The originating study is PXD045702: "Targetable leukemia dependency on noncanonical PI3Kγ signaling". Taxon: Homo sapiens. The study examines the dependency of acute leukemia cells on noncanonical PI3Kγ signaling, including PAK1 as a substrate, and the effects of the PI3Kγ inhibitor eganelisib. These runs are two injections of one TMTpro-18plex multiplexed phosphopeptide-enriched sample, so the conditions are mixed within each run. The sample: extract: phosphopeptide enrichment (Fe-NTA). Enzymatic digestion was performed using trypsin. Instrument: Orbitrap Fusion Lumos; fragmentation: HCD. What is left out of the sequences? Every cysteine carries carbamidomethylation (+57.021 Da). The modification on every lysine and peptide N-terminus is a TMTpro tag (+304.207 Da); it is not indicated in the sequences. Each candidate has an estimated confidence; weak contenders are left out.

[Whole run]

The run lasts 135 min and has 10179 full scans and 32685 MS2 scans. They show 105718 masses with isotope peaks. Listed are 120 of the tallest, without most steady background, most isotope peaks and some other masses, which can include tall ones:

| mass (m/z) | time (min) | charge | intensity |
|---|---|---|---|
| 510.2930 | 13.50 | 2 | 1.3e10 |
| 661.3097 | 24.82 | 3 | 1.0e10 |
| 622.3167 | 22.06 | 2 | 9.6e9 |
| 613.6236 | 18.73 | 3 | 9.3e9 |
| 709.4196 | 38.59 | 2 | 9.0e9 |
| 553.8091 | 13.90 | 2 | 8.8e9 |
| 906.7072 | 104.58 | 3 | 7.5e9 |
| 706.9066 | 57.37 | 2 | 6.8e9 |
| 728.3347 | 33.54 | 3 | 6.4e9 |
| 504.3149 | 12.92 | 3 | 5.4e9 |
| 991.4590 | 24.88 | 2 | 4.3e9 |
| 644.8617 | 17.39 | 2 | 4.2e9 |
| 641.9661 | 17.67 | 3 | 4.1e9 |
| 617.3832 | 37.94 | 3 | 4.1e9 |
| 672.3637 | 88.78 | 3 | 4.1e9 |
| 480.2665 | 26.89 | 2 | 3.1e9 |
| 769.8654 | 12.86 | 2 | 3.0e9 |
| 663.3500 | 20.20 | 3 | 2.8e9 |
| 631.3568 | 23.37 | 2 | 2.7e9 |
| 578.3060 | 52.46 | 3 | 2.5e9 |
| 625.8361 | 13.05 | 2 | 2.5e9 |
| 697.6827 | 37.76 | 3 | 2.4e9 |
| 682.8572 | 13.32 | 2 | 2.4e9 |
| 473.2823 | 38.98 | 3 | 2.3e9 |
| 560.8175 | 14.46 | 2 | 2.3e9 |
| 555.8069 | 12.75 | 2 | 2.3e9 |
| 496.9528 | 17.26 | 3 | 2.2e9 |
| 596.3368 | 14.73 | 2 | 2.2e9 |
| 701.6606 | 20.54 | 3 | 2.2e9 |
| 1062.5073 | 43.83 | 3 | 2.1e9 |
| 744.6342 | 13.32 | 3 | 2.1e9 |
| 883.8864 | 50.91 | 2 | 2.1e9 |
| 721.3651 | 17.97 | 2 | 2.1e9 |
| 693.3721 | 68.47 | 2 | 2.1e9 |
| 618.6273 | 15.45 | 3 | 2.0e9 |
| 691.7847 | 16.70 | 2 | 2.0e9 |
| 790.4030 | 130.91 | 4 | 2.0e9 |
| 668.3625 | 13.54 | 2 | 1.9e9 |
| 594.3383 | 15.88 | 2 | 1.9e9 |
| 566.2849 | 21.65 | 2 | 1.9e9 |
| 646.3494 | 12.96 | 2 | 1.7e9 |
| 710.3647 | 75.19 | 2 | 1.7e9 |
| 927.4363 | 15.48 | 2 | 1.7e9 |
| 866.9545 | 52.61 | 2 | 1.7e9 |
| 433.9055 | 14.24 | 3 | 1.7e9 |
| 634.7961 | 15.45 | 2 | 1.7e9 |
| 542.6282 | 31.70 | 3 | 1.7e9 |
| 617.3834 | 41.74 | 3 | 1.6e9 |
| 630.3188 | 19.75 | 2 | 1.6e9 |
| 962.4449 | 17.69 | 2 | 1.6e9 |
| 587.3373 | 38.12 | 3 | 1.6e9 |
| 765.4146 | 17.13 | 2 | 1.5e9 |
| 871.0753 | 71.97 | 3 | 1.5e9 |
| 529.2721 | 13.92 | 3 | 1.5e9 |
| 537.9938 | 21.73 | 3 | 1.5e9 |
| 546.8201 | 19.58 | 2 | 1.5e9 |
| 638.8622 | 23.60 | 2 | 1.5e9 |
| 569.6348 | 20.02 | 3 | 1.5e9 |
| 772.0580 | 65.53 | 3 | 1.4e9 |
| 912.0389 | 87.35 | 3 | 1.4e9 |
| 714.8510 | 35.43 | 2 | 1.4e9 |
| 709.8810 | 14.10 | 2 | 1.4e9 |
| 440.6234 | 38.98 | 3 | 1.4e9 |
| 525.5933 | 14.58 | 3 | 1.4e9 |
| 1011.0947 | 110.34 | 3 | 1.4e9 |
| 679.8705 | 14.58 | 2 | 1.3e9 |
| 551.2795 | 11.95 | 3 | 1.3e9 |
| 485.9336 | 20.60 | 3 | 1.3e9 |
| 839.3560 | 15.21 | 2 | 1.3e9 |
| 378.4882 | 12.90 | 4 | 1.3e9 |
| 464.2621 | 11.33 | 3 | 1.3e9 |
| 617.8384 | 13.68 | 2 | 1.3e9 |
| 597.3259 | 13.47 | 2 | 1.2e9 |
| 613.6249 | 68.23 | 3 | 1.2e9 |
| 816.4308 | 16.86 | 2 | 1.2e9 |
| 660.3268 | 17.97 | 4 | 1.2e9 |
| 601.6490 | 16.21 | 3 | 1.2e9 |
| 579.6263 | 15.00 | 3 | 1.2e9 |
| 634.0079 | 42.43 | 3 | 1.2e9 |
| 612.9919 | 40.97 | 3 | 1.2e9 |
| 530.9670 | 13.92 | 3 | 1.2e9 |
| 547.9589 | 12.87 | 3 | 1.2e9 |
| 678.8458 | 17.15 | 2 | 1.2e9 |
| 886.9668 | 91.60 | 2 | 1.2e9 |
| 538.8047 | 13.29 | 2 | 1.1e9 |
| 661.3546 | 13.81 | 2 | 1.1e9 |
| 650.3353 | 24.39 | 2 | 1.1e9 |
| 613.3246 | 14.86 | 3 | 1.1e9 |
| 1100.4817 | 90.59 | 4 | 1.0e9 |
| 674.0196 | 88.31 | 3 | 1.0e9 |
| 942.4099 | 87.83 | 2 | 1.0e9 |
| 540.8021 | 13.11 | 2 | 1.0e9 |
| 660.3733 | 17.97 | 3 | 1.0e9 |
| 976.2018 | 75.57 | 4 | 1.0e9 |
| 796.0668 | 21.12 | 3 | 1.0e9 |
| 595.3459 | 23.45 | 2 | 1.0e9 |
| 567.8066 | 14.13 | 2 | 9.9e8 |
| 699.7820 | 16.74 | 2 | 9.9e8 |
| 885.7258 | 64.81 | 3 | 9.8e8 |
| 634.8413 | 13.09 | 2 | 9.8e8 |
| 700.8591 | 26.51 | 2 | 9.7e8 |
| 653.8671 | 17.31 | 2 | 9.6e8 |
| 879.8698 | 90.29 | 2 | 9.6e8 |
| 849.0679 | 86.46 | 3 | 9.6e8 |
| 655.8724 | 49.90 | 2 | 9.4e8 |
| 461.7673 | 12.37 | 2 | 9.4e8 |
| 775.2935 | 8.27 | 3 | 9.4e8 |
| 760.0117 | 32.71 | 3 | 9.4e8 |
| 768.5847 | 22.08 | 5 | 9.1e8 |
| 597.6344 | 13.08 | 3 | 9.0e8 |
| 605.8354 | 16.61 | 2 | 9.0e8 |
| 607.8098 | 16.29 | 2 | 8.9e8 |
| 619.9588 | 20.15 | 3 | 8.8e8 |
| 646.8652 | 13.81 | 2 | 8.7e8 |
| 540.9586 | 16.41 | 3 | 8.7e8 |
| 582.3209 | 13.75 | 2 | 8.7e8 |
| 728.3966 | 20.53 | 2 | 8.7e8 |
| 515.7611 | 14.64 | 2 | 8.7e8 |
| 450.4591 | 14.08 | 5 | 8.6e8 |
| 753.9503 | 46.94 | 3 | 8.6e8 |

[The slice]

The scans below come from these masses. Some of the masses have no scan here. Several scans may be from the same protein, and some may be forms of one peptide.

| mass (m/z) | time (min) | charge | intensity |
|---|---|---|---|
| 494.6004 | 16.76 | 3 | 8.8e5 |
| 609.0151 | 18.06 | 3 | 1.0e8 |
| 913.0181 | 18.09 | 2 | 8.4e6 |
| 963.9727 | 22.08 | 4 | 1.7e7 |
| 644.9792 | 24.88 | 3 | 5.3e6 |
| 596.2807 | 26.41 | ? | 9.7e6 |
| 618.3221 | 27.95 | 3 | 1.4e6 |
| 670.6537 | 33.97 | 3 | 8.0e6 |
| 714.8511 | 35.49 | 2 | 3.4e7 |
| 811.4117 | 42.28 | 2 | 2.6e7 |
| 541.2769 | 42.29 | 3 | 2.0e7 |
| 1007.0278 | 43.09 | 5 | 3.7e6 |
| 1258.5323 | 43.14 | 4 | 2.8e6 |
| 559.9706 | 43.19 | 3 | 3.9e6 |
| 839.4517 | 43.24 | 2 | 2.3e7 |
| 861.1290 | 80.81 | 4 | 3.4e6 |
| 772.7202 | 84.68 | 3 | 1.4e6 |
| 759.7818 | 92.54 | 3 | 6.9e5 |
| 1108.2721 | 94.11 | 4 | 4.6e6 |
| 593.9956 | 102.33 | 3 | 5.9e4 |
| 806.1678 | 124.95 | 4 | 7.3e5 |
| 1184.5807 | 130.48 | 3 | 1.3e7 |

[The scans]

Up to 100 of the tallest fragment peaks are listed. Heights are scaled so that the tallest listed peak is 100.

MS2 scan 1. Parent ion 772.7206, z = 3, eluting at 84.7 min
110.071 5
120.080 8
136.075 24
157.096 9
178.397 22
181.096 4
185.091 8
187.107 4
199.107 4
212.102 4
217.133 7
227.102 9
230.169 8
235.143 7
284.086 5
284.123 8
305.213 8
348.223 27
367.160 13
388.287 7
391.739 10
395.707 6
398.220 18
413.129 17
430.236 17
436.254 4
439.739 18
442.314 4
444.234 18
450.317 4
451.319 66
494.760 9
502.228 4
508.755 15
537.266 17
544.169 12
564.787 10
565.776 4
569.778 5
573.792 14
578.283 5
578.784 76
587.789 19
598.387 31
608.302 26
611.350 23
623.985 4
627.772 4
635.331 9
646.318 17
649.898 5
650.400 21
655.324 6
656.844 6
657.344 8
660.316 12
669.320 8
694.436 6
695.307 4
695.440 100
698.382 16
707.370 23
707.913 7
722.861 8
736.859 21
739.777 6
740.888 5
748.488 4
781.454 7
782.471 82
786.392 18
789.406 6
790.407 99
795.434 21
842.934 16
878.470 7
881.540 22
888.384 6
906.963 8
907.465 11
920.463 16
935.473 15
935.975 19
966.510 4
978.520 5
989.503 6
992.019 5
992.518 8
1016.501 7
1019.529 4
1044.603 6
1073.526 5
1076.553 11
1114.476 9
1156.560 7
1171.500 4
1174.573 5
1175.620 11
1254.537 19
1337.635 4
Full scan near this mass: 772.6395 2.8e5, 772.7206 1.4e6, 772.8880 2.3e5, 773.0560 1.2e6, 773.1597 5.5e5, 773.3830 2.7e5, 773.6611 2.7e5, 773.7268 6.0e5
Proposed peptide: MGDVT(+79.97)PEGTYVSPFK
Probability: 0.99
Assigned peaks: {"y1": 451.319, "y2": 598.387, "y3": 695.440, "y3²⁺": 348.223, "y4": 782.471, "y4²⁺": 391.739, "y5": 881.540, "y6": 1044.603, "b1": 436.254, "b3": 608.302, "b4": 707.370, "b5": 888.384, "b7": 1114.476, "b8": 1171.500, "b5-H3PO4": 790.407, "b7-H3PO4": 1016.501, "b8-H3PO4": 1073.526, "b9-H3PO4": 1174.573, "b9-H2O": 1254.537, "b10-H3PO4": 1337.635, "internal SP-CO": 157.096, "internal SP": 185.091, "internal VS": 187.107, "internal PE-CO": 199.107, "internal PE": 227.102, "internal PEG": 284.123, "F immonium": 120.080, "Y immonium": 136.075, "intact tag": 305.213}

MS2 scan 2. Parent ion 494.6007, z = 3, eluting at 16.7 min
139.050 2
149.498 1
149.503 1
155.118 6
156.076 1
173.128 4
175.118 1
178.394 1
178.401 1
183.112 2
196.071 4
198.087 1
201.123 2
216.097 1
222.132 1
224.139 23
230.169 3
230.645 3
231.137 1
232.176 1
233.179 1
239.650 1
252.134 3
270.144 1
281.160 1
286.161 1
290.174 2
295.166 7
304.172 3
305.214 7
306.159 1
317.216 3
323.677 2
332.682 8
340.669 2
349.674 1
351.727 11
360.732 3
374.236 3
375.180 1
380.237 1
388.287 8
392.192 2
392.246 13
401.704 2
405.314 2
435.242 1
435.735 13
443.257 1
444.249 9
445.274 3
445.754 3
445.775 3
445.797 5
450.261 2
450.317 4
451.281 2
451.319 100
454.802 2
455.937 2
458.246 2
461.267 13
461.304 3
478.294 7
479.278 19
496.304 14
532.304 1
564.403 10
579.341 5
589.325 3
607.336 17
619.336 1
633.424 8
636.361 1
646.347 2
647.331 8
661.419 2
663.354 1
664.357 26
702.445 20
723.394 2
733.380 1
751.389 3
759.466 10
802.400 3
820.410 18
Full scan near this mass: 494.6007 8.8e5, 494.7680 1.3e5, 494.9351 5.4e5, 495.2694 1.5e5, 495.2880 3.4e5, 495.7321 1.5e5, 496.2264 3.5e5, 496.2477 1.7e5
Proposed peptide: SSQGSS(+79.97)LK
Probability: 0.99
Assigned peaks: {"y1": 451.319, "y2": 564.403, "b1": 392.246, "b2": 479.278, "b3": 607.336, "b4": 664.357, "b5": 751.389, "y3-H3PO4": 633.424, "y3-H3PO4²⁺": 317.216, "y4-H3PO4²⁺": 360.732, "b2-H2O": 461.267, "b3-H2O": 589.325, "b4-H2O": 646.347, "b4-NH3": 647.331, "b5-H2O": 733.380, "b6-H3PO4": 820.410, "a2": 451.281, "a3": 579.341, "a4": 636.361, "a5": 723.394, "internal SQ-H2O": 198.087, "internal SQ": 216.097, "intact tag": 305.214}

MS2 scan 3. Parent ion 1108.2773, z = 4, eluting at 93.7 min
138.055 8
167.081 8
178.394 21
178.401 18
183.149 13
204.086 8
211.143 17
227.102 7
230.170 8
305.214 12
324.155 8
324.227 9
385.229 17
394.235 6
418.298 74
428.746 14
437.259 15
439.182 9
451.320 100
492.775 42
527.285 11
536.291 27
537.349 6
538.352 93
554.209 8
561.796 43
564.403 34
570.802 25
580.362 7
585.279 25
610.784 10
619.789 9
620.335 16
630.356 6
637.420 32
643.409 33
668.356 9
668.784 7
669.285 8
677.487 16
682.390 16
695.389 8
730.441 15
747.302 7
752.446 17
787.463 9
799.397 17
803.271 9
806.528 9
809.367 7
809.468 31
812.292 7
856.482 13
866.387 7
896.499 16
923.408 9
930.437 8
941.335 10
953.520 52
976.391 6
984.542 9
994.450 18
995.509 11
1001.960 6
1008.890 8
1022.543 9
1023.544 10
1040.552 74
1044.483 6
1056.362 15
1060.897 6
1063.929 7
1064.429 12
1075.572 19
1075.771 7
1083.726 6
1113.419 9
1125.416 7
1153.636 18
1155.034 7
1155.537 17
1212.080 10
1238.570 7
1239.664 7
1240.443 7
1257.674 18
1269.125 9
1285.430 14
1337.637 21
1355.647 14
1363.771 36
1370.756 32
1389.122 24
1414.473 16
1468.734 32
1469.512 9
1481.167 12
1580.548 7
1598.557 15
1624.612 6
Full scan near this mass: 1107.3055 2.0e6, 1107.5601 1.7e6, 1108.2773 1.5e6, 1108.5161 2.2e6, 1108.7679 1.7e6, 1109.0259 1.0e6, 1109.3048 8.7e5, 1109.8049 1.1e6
Proposed peptide: LPQSGS(+79.97)QSSVIPSPPEDDEEEDNDEPLLSGSGDVSK isolated at M+1
Probability: 0.85
Assigned peaks: {"y1": 451.320, "y2": 538.352, "y3": 637.420, "y4": 752.446, "y5": 809.468, "y6": 896.499, "y7": 953.520, "y8": 1040.552, "y9": 1153.636, "y11": 1363.771, "y11²⁺": 682.390, "y23²⁺": 1389.122, "y25²⁺": 1481.167, "b1": 418.298, "b3": 643.409, "b4": 730.441, "b5": 787.463, "b10": 1355.647, "b11": 1468.734, "y8-H2O": 1022.543, "b6-H3PO4": 856.482, "b7-H3PO4": 984.542, "b9-H2O": 1238.570, "b10-H3PO4": 1257.674, "b10-H2O": 1337.637, "b11-H3PO4": 1370.756, "internal IP-CO": 183.149, "internal IP": 211.143, "internal PE": 227.102, "internal PPE": 324.155, "internal PLL": 324.227, "internal PPED": 439.182, "internal PPEDD": 554.209, "intact tag": 305.214, "y8-H2O isotope": 1023.544}

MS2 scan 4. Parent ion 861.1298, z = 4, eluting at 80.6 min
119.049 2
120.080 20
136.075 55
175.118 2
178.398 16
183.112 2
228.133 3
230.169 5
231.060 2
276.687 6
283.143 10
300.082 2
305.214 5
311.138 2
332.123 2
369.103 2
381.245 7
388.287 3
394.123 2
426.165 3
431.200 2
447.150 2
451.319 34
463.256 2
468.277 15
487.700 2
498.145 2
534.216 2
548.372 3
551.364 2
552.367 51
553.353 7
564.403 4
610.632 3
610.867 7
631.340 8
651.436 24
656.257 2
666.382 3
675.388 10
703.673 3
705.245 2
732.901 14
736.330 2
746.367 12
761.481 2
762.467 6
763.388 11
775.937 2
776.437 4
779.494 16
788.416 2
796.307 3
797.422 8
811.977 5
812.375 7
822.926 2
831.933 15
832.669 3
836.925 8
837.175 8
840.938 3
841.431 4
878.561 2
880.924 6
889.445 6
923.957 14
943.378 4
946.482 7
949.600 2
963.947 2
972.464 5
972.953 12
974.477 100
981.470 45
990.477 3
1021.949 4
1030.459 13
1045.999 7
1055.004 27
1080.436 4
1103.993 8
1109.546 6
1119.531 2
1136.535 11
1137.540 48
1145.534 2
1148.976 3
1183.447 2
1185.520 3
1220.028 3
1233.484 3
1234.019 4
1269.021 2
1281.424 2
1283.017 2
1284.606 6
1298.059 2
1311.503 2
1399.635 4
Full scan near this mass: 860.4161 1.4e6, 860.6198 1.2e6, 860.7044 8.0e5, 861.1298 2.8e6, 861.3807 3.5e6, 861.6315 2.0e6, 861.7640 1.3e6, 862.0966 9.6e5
Proposed peptide: YYDDIYFDS(+79.97)DS(+79.97)EDEDRAVQVTK
Probability: 0.99
Assigned peaks: {"y1": 451.319, "y2": 552.367, "y2²⁺": 276.687, "y3": 651.436, "y4": 779.494, "y5": 878.561, "y6": 949.600, "y7²⁺": 553.353, "y8²⁺": 610.867, "y9²⁺": 675.388, "y10²⁺": 732.901, "y11²⁺": 797.422, "y12²⁺": 880.924, "b1": 468.277, "b2": 631.340, "b3": 746.367, "b5": 974.477, "b6": 1137.540, "b7": 1284.606, "b8": 1399.635, "y4-H2O": 761.481, "y4-NH3": 762.467, "y4-H2O²⁺": 381.245, "y9-H2O²⁺": 666.382, "y11-H2O²⁺": 788.416, "y12-H3PO4²⁺": 831.933, "y13-H3PO4²⁺": 889.445, "y14-H3PO4²⁺": 972.953, "y15-H3PO4²⁺": 1030.459, "y16-H3PO4²⁺": 1103.993, "y17-H3PO4²⁺": 1185.520, "b6-H2O": 1119.531, "b17-H3PO4²⁺": 1233.484, "b18-H3PO4²⁺": 1283.017, "a5": 946.482, "a6": 1109.546, "internal VQ": 228.133, "internal DD": 231.060, "internal YF-CO": 283.143, "internal YF": 311.138, "internal YDD": 394.123, "internal YFD": 426.165, "F immonium": 120.080, "Y immonium": 136.075, "intact tag": 305.214}

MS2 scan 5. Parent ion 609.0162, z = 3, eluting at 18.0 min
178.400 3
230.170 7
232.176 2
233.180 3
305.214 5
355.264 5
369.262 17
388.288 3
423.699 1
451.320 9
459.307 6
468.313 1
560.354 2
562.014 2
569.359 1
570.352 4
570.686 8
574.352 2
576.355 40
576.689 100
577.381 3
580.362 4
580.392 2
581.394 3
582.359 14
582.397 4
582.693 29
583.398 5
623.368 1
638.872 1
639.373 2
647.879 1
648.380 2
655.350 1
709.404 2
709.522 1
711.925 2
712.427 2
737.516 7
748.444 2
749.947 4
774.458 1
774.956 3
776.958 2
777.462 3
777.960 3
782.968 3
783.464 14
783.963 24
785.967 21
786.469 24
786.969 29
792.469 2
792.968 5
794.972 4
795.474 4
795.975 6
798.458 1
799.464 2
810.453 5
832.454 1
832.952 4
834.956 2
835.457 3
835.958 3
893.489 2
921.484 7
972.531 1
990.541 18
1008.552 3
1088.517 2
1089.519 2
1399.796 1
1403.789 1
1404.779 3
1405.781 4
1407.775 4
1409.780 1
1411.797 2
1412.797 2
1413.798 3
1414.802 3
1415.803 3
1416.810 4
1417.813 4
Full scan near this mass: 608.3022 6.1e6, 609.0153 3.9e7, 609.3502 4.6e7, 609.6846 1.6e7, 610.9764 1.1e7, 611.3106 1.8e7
Proposed peptide: KPT(+79.97)TEEK
Probability: 0.98
Assigned peaks: {"y1": 451.320, "y2": 580.362, "y3": 709.404, "y4": 810.453, "y6": 1088.517, "b1": 737.516, "b1²⁺": 369.262, "y5-H3PO4": 893.489, "y6-H3PO4": 990.541, "b3-H3PO4²⁺": 459.307, "b5-H3PO4²⁺": 574.352, "b6-H3PO4²⁺": 638.872, "a1": 709.522, "p-H3PO4³⁺": 576.355, "intact tag": 305.214, "b6-H3PO4²⁺ isotope": 639.373, "y6 isotope": 1089.519}

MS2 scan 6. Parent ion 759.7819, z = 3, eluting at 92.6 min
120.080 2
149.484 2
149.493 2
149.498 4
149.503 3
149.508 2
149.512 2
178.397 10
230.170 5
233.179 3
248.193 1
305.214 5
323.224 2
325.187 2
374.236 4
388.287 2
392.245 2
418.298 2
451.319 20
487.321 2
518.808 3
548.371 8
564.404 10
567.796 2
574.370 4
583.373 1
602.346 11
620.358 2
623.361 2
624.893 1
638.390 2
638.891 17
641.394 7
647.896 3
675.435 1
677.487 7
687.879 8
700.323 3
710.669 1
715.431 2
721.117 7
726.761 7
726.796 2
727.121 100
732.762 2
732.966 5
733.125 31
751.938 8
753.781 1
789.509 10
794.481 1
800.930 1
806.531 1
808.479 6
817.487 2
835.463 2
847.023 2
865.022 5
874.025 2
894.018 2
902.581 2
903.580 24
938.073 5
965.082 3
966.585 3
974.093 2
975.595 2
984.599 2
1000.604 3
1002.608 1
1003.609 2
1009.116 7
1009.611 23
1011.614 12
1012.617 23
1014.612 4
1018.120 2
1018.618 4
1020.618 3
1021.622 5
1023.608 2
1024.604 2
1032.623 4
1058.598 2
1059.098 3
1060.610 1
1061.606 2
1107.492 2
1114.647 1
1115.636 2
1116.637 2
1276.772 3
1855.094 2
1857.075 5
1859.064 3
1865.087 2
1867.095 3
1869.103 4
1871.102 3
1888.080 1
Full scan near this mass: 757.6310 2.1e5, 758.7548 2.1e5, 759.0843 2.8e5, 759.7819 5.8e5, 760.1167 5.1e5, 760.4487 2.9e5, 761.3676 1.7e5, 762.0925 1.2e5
Proposed peptide: S(+79.97)LDIKEPEILK
Probability: 0.99
Assigned peaks: {"y1": 451.319, "y2": 564.404, "y3": 677.487, "y4": 806.531, "y5": 903.580, "y6": 1032.623, "y7²⁺": 732.966, "y8²⁺": 789.509, "y9²⁺": 847.023, "b3": 700.323, "b5²⁺": 623.361, "b6²⁺": 687.879, "b8²⁺": 800.930, "y6-H2O": 1014.612, "b2-H3PO4": 487.321, "b3-H3PO4": 602.346, "b4-H3PO4": 715.431, "b5-H3PO4²⁺": 574.370, "b6-H3PO4": 1276.772, "b6-H3PO4²⁺": 638.891, "b8-H3PO4²⁺": 751.938, "b9-H3PO4²⁺": 808.479, "b10-H3PO4²⁺": 865.022, "p-H3PO4³⁺": 727.121, "p-H2O³⁺": 753.781, "internal IKE": 675.435, "intact tag": 305.214}

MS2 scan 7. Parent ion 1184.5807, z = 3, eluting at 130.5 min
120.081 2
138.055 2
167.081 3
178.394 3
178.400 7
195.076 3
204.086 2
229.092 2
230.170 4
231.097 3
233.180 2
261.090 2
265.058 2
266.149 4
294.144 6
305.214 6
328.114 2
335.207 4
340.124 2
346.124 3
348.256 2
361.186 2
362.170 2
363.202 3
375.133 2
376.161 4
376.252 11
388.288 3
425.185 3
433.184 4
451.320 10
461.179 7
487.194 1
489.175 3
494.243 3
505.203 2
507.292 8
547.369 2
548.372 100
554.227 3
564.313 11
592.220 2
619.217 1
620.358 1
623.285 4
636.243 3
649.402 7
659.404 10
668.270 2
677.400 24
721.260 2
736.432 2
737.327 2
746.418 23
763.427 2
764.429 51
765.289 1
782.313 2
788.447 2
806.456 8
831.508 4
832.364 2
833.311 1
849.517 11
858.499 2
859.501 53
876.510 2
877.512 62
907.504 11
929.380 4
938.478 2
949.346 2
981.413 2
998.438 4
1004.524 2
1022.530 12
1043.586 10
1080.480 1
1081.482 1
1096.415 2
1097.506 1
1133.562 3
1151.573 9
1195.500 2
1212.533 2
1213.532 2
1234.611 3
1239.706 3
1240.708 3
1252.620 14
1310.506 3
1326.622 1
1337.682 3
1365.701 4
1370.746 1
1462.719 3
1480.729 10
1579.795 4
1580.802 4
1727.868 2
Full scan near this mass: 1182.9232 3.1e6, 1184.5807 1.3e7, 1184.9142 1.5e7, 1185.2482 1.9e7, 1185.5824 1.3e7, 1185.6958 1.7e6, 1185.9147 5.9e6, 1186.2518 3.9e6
Proposed peptide: AMGISIPS(+79.97)PVMENNFVDLTEDTEEPK
Probability: 0.99
Assigned peaks: {"y1": 451.320, "y2": 548.372, "y4": 806.456, "y5": 907.504, "y6": 1022.530, "y7": 1151.573, "y8": 1252.620, "y9": 1365.701, "y10": 1480.729, "y11": 1579.795, "b1": 376.252, "b2": 507.292, "b3": 564.313, "b4": 677.400, "b5": 764.429, "b6": 877.512, "b10": 1337.682, "y3-H2O": 659.404, "y4-H2O": 788.447, "y6-H2O": 1004.524, "y7-H2O": 1133.562, "y8-H2O": 1234.611, "y10-H2O": 1462.719, "b5-H2O": 746.418, "b6-H2O": 859.501, "b8-H3PO4": 1043.586, "b10-H3PO4": 1239.706, "b11-H3PO4": 1370.746, "b14-H3PO4": 1727.868, "a1": 348.256, "a4": 649.402, "a5": 736.432, "a6": 849.517, "internal NN": 229.092, "internal TE": 231.097, "internal ME": 261.090, "internal PS(+79.97)": 265.058, "internal TED-H2O": 328.114, "internal TED": 346.124, "internal NFV": 361.186, "internal FVD": 362.170, "internal MEN": 375.133, "internal NNF": 376.161, "internal PS(+79.97)PV": 461.179, "internal MENN": 489.175, "internal ENNF": 505.203, "internal PS(+79.97)PVM": 592.220, "internal PS(+79.97)PVME": 721.260, "F immonium": 120.081, "intact tag": 305.214, "b10-H3PO4 isotope": 1240.708, "y11 isotope": 1580.802}

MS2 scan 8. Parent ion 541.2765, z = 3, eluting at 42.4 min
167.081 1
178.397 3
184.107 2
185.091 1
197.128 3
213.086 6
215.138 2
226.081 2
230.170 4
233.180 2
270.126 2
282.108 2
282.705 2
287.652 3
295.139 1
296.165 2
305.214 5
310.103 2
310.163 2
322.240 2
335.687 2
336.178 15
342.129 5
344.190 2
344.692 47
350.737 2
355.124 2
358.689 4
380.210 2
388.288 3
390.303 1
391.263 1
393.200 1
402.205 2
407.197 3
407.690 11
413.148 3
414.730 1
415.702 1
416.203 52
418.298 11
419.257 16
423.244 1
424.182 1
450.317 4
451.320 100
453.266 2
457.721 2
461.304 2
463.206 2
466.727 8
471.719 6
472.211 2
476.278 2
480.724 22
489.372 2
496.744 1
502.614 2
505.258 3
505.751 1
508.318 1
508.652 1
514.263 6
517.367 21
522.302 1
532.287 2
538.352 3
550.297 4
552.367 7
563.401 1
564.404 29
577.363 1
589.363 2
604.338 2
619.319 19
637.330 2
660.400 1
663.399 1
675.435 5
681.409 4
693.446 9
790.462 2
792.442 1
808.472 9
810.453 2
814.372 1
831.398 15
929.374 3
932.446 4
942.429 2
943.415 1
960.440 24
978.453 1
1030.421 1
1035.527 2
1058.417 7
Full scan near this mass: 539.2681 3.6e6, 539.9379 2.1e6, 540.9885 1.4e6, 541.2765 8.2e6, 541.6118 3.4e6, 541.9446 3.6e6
Proposed peptide: NMS(+79.97)PDEIK
Probability: 0.99
Assigned peaks: {"y1": 451.320, "y2": 564.404, "y2²⁺": 282.705, "y3": 693.446, "y4": 808.472, "y5²⁺": 453.266, "b1": 419.257, "b2": 550.297, "b5": 929.374, "b6": 1058.417, "y3-H2O": 675.435, "y4-H2O": 790.462, "b2-H2O": 532.287, "b3-H3PO4": 619.319, "b5-H3PO4": 831.398, "b6-H3PO4": 960.440, "a1": 391.263, "a2": 522.302, "a6": 1030.421, "internal PD-CO": 185.091, "internal PD": 213.086, "internal PDE": 342.129, "intact tag": 305.214}

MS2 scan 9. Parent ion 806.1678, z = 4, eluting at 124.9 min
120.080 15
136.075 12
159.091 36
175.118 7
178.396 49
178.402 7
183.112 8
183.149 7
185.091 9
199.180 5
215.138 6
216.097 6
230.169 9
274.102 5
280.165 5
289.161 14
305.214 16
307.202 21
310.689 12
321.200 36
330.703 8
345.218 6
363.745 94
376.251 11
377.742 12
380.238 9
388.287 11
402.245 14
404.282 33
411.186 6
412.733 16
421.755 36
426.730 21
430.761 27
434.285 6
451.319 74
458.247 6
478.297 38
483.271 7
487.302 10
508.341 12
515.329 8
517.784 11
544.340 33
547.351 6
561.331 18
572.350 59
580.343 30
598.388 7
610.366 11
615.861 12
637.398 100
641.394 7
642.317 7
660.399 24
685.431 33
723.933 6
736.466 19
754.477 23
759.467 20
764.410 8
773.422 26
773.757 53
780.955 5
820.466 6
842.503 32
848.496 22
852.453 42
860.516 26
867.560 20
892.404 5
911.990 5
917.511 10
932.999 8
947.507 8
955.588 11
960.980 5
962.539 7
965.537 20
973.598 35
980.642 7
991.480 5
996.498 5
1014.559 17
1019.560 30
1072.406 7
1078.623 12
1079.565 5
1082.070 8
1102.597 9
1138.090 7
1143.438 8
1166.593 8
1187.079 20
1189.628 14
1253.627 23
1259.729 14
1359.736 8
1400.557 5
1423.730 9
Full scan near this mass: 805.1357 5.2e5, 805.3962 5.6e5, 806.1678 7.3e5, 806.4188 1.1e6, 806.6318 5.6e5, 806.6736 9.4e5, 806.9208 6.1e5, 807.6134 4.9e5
Proposed peptide: AVS(+79.97)PLLLTTTNSSEGLSM(+15.99)GNYIGLINR
Probability: 0.99
Assigned peaks: {"y1": 175.118, "y2": 289.161, "y3": 402.245, "y4": 515.329, "y5": 572.350, "y6": 685.431, "y7": 848.496, "y8": 962.539, "y9": 1019.560, "y10": 1166.593, "y11": 1253.627, "y13": 1423.730, "b1": 376.251, "b3": 642.317, "b5": 852.453, "b6": 965.537, "b7": 1078.623, "y10-CH4SO": 1102.597, "y11-CH4SO": 1189.628, "y13-CH4SO": 1359.736, "b3-H3PO4": 544.340, "b4-H3PO4": 641.394, "b5-H3PO4": 754.477, "b6-H3PO4": 867.560, "b7-H3PO4": 980.642, "internal SEG": 274.102, "Y immonium": 136.075, "intact tag": 305.214}

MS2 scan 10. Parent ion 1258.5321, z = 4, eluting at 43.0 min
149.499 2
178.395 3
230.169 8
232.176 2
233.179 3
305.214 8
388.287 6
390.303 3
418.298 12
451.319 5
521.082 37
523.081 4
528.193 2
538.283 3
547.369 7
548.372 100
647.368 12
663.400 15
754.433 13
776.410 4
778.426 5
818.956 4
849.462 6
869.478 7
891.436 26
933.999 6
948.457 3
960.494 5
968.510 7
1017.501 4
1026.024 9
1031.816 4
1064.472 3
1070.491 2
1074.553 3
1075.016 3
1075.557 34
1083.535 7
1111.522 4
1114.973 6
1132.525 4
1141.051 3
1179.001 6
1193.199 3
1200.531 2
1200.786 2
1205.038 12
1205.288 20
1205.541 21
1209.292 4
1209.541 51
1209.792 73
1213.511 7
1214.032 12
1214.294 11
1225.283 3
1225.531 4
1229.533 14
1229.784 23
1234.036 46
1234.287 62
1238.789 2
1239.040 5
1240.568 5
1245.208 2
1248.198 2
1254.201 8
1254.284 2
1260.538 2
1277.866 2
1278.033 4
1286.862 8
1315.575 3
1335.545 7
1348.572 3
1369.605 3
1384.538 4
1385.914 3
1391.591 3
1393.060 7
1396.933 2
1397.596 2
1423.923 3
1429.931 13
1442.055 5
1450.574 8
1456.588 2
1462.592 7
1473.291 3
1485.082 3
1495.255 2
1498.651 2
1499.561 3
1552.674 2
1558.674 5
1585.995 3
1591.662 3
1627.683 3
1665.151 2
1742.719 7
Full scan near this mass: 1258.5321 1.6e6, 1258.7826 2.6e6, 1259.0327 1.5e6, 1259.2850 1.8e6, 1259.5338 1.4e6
Proposed peptide: LGGDEDGYEEEEDENSRQS(+79.97)EDDDS(+79.97)ETEKPEADDPK
Probability: 0.90
Other candidates: LGGDEDGYEEEEDENS(+79.97)RQSEDDDS(+79.97)ETEKPEADDPK (confidence 0.05)
Localization is not certain.
Assigned peaks (best match): {"y1": 451.319, "y2": 548.372, "y3": 663.400, "y4": 778.426, "y5": 849.462, "y7": 1075.557, "y7²⁺": 538.283, "y8²⁺": 754.433, "y9²⁺": 818.956, "y10²⁺": 869.478, "y11²⁺": 933.999, "y12²⁺": 1017.501, "y13²⁺": 1075.016, "y14²⁺": 1132.525, "b1": 418.298, "b4": 647.368, "b5": 776.410, "b6": 891.436, "b7": 948.457, "b8": 1111.522, "b9": 1240.568, "b10": 1369.605, "b11": 1498.651, "b12": 1627.683, "b13": 1742.719, "b17²⁺": 1114.973, "b18²⁺": 1179.001, "b21²⁺": 1384.538, "b22²⁺": 1442.055, "b23²⁺": 1499.561, "b33³⁺": 1495.255, "y6-H2O": 960.494, "y12-H3PO4²⁺": 968.510, "y13-H3PO4²⁺": 1026.024, "y14-H3PO4²⁺": 1083.535, "y15-H3PO4²⁺": 1141.051, "b19-H3PO4²⁺": 1213.511, "b20-H3PO4²⁺": 1278.033, "b21-H3PO4²⁺": 1335.545, "b22-H3PO4²⁺": 1393.060, "b23-H3PO4²⁺": 1450.574, "a1": 390.303, "p-H3PO4⁴⁺": 1234.036, "p-NH3⁴⁺": 1254.284, "internal PEADD": 528.193, "intact tag": 305.214, "p-H3PO4⁴⁺ isotope": 1234.287}

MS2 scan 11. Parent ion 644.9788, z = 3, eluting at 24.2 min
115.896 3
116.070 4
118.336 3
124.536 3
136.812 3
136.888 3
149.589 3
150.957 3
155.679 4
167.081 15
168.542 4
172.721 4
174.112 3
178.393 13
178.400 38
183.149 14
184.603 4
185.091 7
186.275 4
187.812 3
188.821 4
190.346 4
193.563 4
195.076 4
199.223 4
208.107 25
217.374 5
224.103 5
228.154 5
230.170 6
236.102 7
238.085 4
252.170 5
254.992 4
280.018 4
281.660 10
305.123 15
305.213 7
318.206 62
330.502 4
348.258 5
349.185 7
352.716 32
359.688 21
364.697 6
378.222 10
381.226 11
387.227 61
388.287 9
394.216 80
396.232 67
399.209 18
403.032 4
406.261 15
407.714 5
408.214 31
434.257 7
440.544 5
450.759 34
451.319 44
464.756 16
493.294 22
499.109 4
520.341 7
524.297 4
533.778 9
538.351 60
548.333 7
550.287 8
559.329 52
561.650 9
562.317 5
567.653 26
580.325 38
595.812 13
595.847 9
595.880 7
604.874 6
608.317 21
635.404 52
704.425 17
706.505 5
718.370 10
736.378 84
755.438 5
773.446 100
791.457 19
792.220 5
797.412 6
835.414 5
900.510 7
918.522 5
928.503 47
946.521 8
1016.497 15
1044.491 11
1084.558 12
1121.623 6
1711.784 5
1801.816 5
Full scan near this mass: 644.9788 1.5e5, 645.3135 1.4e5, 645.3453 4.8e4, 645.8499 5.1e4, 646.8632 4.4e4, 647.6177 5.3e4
Proposed peptide: TSSSS(+79.97)PLSS(+79.97)PSK
Probability: 0.90
Other candidates: TSSS(+79.97)SPLSS(+79.97)PSK (confidence 0.05)
Localization is not certain.
Assigned peaks (best match): {"y1": 451.319, "y2": 538.351, "y3": 635.404, "y3²⁺": 318.206, "y7²⁺": 550.287, "b1": 406.261, "b2": 493.294, "b3": 580.325, "b7": 1044.491, "y2-H2O": 520.341, "y4-H3PO4": 704.425, "y4-H3PO4²⁺": 352.716, "y5-H3PO4": 791.457, "y5-H3PO4²⁺": 396.232, "b3-H2O": 562.317, "b5-H3PO4": 736.378, "b7-H3PO4": 946.521, "a7": 1016.497, "intact tag": 305.213}

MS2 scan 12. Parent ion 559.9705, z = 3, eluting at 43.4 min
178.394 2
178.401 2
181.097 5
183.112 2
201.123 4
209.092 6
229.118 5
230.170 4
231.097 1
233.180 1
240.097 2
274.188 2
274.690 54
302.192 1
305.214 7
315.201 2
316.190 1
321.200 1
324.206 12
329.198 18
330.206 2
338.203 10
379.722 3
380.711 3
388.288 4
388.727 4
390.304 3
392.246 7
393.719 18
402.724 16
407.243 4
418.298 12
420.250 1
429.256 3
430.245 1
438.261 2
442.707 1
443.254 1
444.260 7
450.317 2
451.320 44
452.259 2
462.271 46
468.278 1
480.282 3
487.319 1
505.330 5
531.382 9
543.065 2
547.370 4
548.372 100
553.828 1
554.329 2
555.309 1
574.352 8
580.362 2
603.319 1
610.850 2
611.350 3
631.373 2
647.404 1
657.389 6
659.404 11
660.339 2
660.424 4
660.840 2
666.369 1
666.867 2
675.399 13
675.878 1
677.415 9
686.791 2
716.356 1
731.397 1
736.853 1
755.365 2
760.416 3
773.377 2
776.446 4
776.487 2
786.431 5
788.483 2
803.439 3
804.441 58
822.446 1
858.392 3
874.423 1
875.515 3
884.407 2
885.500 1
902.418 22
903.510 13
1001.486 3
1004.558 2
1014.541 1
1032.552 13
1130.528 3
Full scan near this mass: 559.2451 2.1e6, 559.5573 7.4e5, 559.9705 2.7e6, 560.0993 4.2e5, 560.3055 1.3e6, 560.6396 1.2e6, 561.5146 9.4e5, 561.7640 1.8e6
Proposed peptide: SLS(+79.97)TEVEPK
Probability: 0.95
Assigned peaks: {"y1": 451.320, "y2": 548.372, "y2²⁺": 274.690, "y3": 677.415, "y4": 776.487, "b1": 392.246, "b2": 505.330, "b4": 773.377, "b5": 902.418, "b6": 1001.486, "b7": 1130.528, "y3-H2O": 659.404, "y3-H2O²⁺": 330.206, "y5-H2O²⁺": 444.260, "b2-H2O": 487.319, "b3-H3PO4": 574.352, "b4-H3PO4": 675.399, "b4-H2O": 755.365, "b5-H3PO4": 804.441, "b5-H2O": 884.407, "b6-H3PO4": 903.510, "b7-H3PO4": 1032.552, "a5": 874.423, "internal EV-CO": 201.123, "internal EV": 229.118, "internal TE": 231.097, "intact tag": 305.214}

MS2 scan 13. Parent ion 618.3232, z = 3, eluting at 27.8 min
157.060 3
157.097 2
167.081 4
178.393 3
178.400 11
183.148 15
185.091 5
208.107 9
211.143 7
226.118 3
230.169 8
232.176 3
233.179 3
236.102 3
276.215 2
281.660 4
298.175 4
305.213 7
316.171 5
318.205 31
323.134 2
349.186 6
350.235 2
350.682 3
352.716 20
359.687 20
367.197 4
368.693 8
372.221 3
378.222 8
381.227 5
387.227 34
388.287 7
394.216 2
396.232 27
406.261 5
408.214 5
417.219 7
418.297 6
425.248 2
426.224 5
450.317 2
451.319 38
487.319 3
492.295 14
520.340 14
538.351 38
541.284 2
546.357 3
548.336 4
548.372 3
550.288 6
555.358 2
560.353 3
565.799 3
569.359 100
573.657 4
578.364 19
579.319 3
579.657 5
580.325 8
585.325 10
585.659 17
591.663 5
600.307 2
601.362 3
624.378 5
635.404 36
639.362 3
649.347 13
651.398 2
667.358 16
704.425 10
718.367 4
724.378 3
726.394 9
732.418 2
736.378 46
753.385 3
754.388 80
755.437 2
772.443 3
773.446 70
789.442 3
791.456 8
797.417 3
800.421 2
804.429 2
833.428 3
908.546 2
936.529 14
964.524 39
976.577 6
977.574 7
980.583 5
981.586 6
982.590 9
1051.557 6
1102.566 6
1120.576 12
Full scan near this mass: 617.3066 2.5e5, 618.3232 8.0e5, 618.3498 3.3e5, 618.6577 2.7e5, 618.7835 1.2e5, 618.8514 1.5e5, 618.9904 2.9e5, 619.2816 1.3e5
Relative to scan 11, this peptide measures about 79.97 Da lighter. Recurring here: scan 11's b1, b3, y1, y2, y3, y3²⁺ and y7²⁺. Moved by the same mass: scan 11's b7 to 964.524.
Proposed peptide: TSSSSPLSS(+79.97)PSK
Probability: 0.99
Assigned peaks: {"y1": 451.319, "y2": 538.351, "y3": 635.404, "y3²⁺": 318.205, "y7²⁺": 550.288, "b1": 406.261, "b3": 580.325, "b4": 667.358, "b5": 754.388, "b7": 964.524, "b8": 1051.557, "y2-H2O": 520.340, "y4-H3PO4": 704.425, "y4-H3PO4²⁺": 352.716, "y5-H3PO4": 791.456, "y5-H3PO4²⁺": 396.232, "y7-H2O²⁺": 541.284, "b4-H2O": 649.347, "b5-H2O": 736.378, "b6-H2O": 833.428, "b9-H3PO4": 1120.576, "a4": 639.362, "a5": 726.394, "a7": 936.529, "p-H3PO4³⁺": 585.659, "internal SP-CO": 157.097, "internal SP-H2O": 167.081, "internal PL-CO": 183.148, "internal SP": 185.091, "internal PL": 211.143, "internal SPL": 298.175, "intact tag": 305.213}

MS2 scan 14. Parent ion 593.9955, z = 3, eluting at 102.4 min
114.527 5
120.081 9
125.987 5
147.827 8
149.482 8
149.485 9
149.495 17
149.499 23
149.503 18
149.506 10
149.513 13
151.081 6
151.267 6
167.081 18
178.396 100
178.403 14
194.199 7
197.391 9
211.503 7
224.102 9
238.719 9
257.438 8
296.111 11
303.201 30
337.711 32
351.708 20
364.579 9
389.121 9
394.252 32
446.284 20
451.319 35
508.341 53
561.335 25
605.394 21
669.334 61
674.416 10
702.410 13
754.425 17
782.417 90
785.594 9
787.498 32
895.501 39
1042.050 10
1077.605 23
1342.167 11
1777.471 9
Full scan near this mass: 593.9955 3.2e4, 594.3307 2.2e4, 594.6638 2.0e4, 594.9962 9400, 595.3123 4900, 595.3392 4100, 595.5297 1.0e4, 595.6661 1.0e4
Proposed peptide: CFGLLLS(+79.97)PGK
Probability: 0.99
Assigned peaks: {"y1": 451.319, "y2": 508.341, "y3": 605.394, "y3²⁺": 303.201, "b3": 669.334, "b4": 782.417, "b5": 895.501, "y4-H3PO4": 674.416, "y4-H3PO4²⁺": 337.711, "y5-H3PO4": 787.498, "y5-H3PO4²⁺": 394.252, "b7-H3PO4": 1077.605, "a4": 754.425, "p-H3PO4³⁺": 561.335, "F immonium": 120.081}

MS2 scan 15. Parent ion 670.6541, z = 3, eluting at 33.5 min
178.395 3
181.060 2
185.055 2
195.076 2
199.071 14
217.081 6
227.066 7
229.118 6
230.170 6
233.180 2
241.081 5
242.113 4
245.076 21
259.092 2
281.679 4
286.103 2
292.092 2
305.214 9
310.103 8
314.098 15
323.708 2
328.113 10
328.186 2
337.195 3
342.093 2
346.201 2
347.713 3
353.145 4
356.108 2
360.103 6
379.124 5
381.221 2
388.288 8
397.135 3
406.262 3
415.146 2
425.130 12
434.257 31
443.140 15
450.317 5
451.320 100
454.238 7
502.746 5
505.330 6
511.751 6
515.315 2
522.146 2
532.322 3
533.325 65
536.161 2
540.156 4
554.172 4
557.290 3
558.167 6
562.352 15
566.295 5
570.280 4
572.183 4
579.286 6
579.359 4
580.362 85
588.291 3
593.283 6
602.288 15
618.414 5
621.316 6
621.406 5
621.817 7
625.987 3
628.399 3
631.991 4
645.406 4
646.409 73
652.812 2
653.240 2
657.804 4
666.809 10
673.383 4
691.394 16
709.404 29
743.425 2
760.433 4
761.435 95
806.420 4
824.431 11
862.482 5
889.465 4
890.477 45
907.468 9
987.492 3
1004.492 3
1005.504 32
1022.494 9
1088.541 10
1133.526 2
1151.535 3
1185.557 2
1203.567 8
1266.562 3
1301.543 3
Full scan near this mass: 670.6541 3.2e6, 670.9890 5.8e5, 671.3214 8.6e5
Proposed peptide: EVLDEDT(+79.97)DEEK
Probability: 0.99
Assigned peaks: {"y1": 451.320, "y2": 580.362, "y3": 709.404, "y4": 824.431, "b1": 434.257, "b2": 533.325, "b3": 646.409, "b4": 761.435, "b5": 890.477, "b6": 1005.504, "b8": 1301.543, "y2-H2O": 562.352, "y2-H2O²⁺": 281.679, "y3-H2O": 691.394, "y3-H2O²⁺": 346.201, "y4-H2O": 806.420, "y5-H3PO4": 907.468, "y5-H3PO4²⁺": 454.238, "y6-H3PO4": 1022.494, "y6-H3PO4²⁺": 511.751, "y7-H3PO4": 1151.535, "y8-H3PO4": 1266.562, "b2-H2O": 515.315, "b3-H2O": 628.399, "b4-H2O": 743.425, "b6-H2O": 987.492, "b7-H3PO4": 1088.541, "b8-H3PO4": 1203.567, "a1": 406.262, "a2": 505.330, "a3": 618.414, "a5": 862.482, "internal DE-CO": 217.081, "internal DE-H2O": 227.066, "internal LD": 229.118, "internal EE-H2O": 241.081, "internal DE": 245.076, "internal EE": 259.092, "internal VLD": 328.186, "internal DED-H2O": 342.093, "internal DED": 360.103, "intact tag": 305.214}

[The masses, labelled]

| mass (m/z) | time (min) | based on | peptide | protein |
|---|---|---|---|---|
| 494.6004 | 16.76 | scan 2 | SSQGSS(+79.97)LK | TEX2 |
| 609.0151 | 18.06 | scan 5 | KPT(+79.97)TEEK | RPL4 |
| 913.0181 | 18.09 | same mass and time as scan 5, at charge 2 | KPT(+79.97)TEEK | RPL4 |
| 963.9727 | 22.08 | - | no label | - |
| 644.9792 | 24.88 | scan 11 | TSSSS(+79.97)PLSS(+79.97)PSK (site uncertain) | TEX2 |
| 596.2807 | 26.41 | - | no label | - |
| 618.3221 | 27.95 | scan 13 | TSSSSPLSS(+79.97)PSK | TEX2 |
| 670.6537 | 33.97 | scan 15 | EVLDEDT(+79.97)DEEK | RABGAP1 |
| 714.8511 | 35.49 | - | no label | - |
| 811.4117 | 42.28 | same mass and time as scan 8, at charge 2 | NMS(+79.97)PDEIK | SAP30BP |
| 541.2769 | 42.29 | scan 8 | NMS(+79.97)PDEIK | SAP30BP |
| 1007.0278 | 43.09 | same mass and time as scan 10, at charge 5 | LGGDEDGYEEEEDENSRQS(+79.97)EDDDS(+79.97)ETEKPEADDPK (site uncertain) | SAP30BP |
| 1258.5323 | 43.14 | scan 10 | LGGDEDGYEEEEDENSRQS(+79.97)EDDDS(+79.97)ETEKPEADDPK (site uncertain) | SAP30BP |
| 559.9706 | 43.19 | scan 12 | SLS(+79.97)TEVEPK | TEX2 |
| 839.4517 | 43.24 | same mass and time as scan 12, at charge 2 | SLS(+79.97)TEVEPK | TEX2 |
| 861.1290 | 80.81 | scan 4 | YYDDIYFDS(+79.97)DS(+79.97)EDEDRAVQVTK | EAPP |
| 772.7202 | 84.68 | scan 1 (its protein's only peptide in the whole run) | MGDVT(+79.97)PEGTYVSPFK | ACOX3 (rests on one peptide) |
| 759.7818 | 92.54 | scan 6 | S(+79.97)LDIKEPEILK | TEX2 |
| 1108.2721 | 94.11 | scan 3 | LPQSGS(+79.97)QSSVIPSPPEDDEEEDNDEPLLSGSGDVSK isolated at M+1 | RABGAP1 |
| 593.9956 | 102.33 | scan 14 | CFGLLLS(+79.97)PGK | RABGAP1 |
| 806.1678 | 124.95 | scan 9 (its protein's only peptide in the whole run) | AVS(+79.97)PLLLTTTNSSEGLSM(+15.99)GNYIGLINR | EIF2AK2 (rests on one peptide) |
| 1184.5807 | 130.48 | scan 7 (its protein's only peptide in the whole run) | AMGISIPS(+79.97)PVMENNFVDLTEDTEEPK | BRD7 (rests on one peptide) |

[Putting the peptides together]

- Scans 2, 6, 11, 12 and 13: 4 peptides of Testis-expressed protein 2 (TEX2, Q8IWB9). These scans cover residues 158-169, 194-202, 384-391 and 538-548 of its 1127 residues.
- Scans 3, 14 and 15: 3 peptides of Rab GTPase-activating protein 1 (RABGAP1, Q9Y3P9). These scans cover residues 346-355, 496-531 and 990-1000 of its 1069 residues.
- Scans 8 and 10: 2 peptides of SAP30-binding protein (SAP30BP, Q9UHR5). These scans cover residues 54-88 and 111-118 of its 308 residues.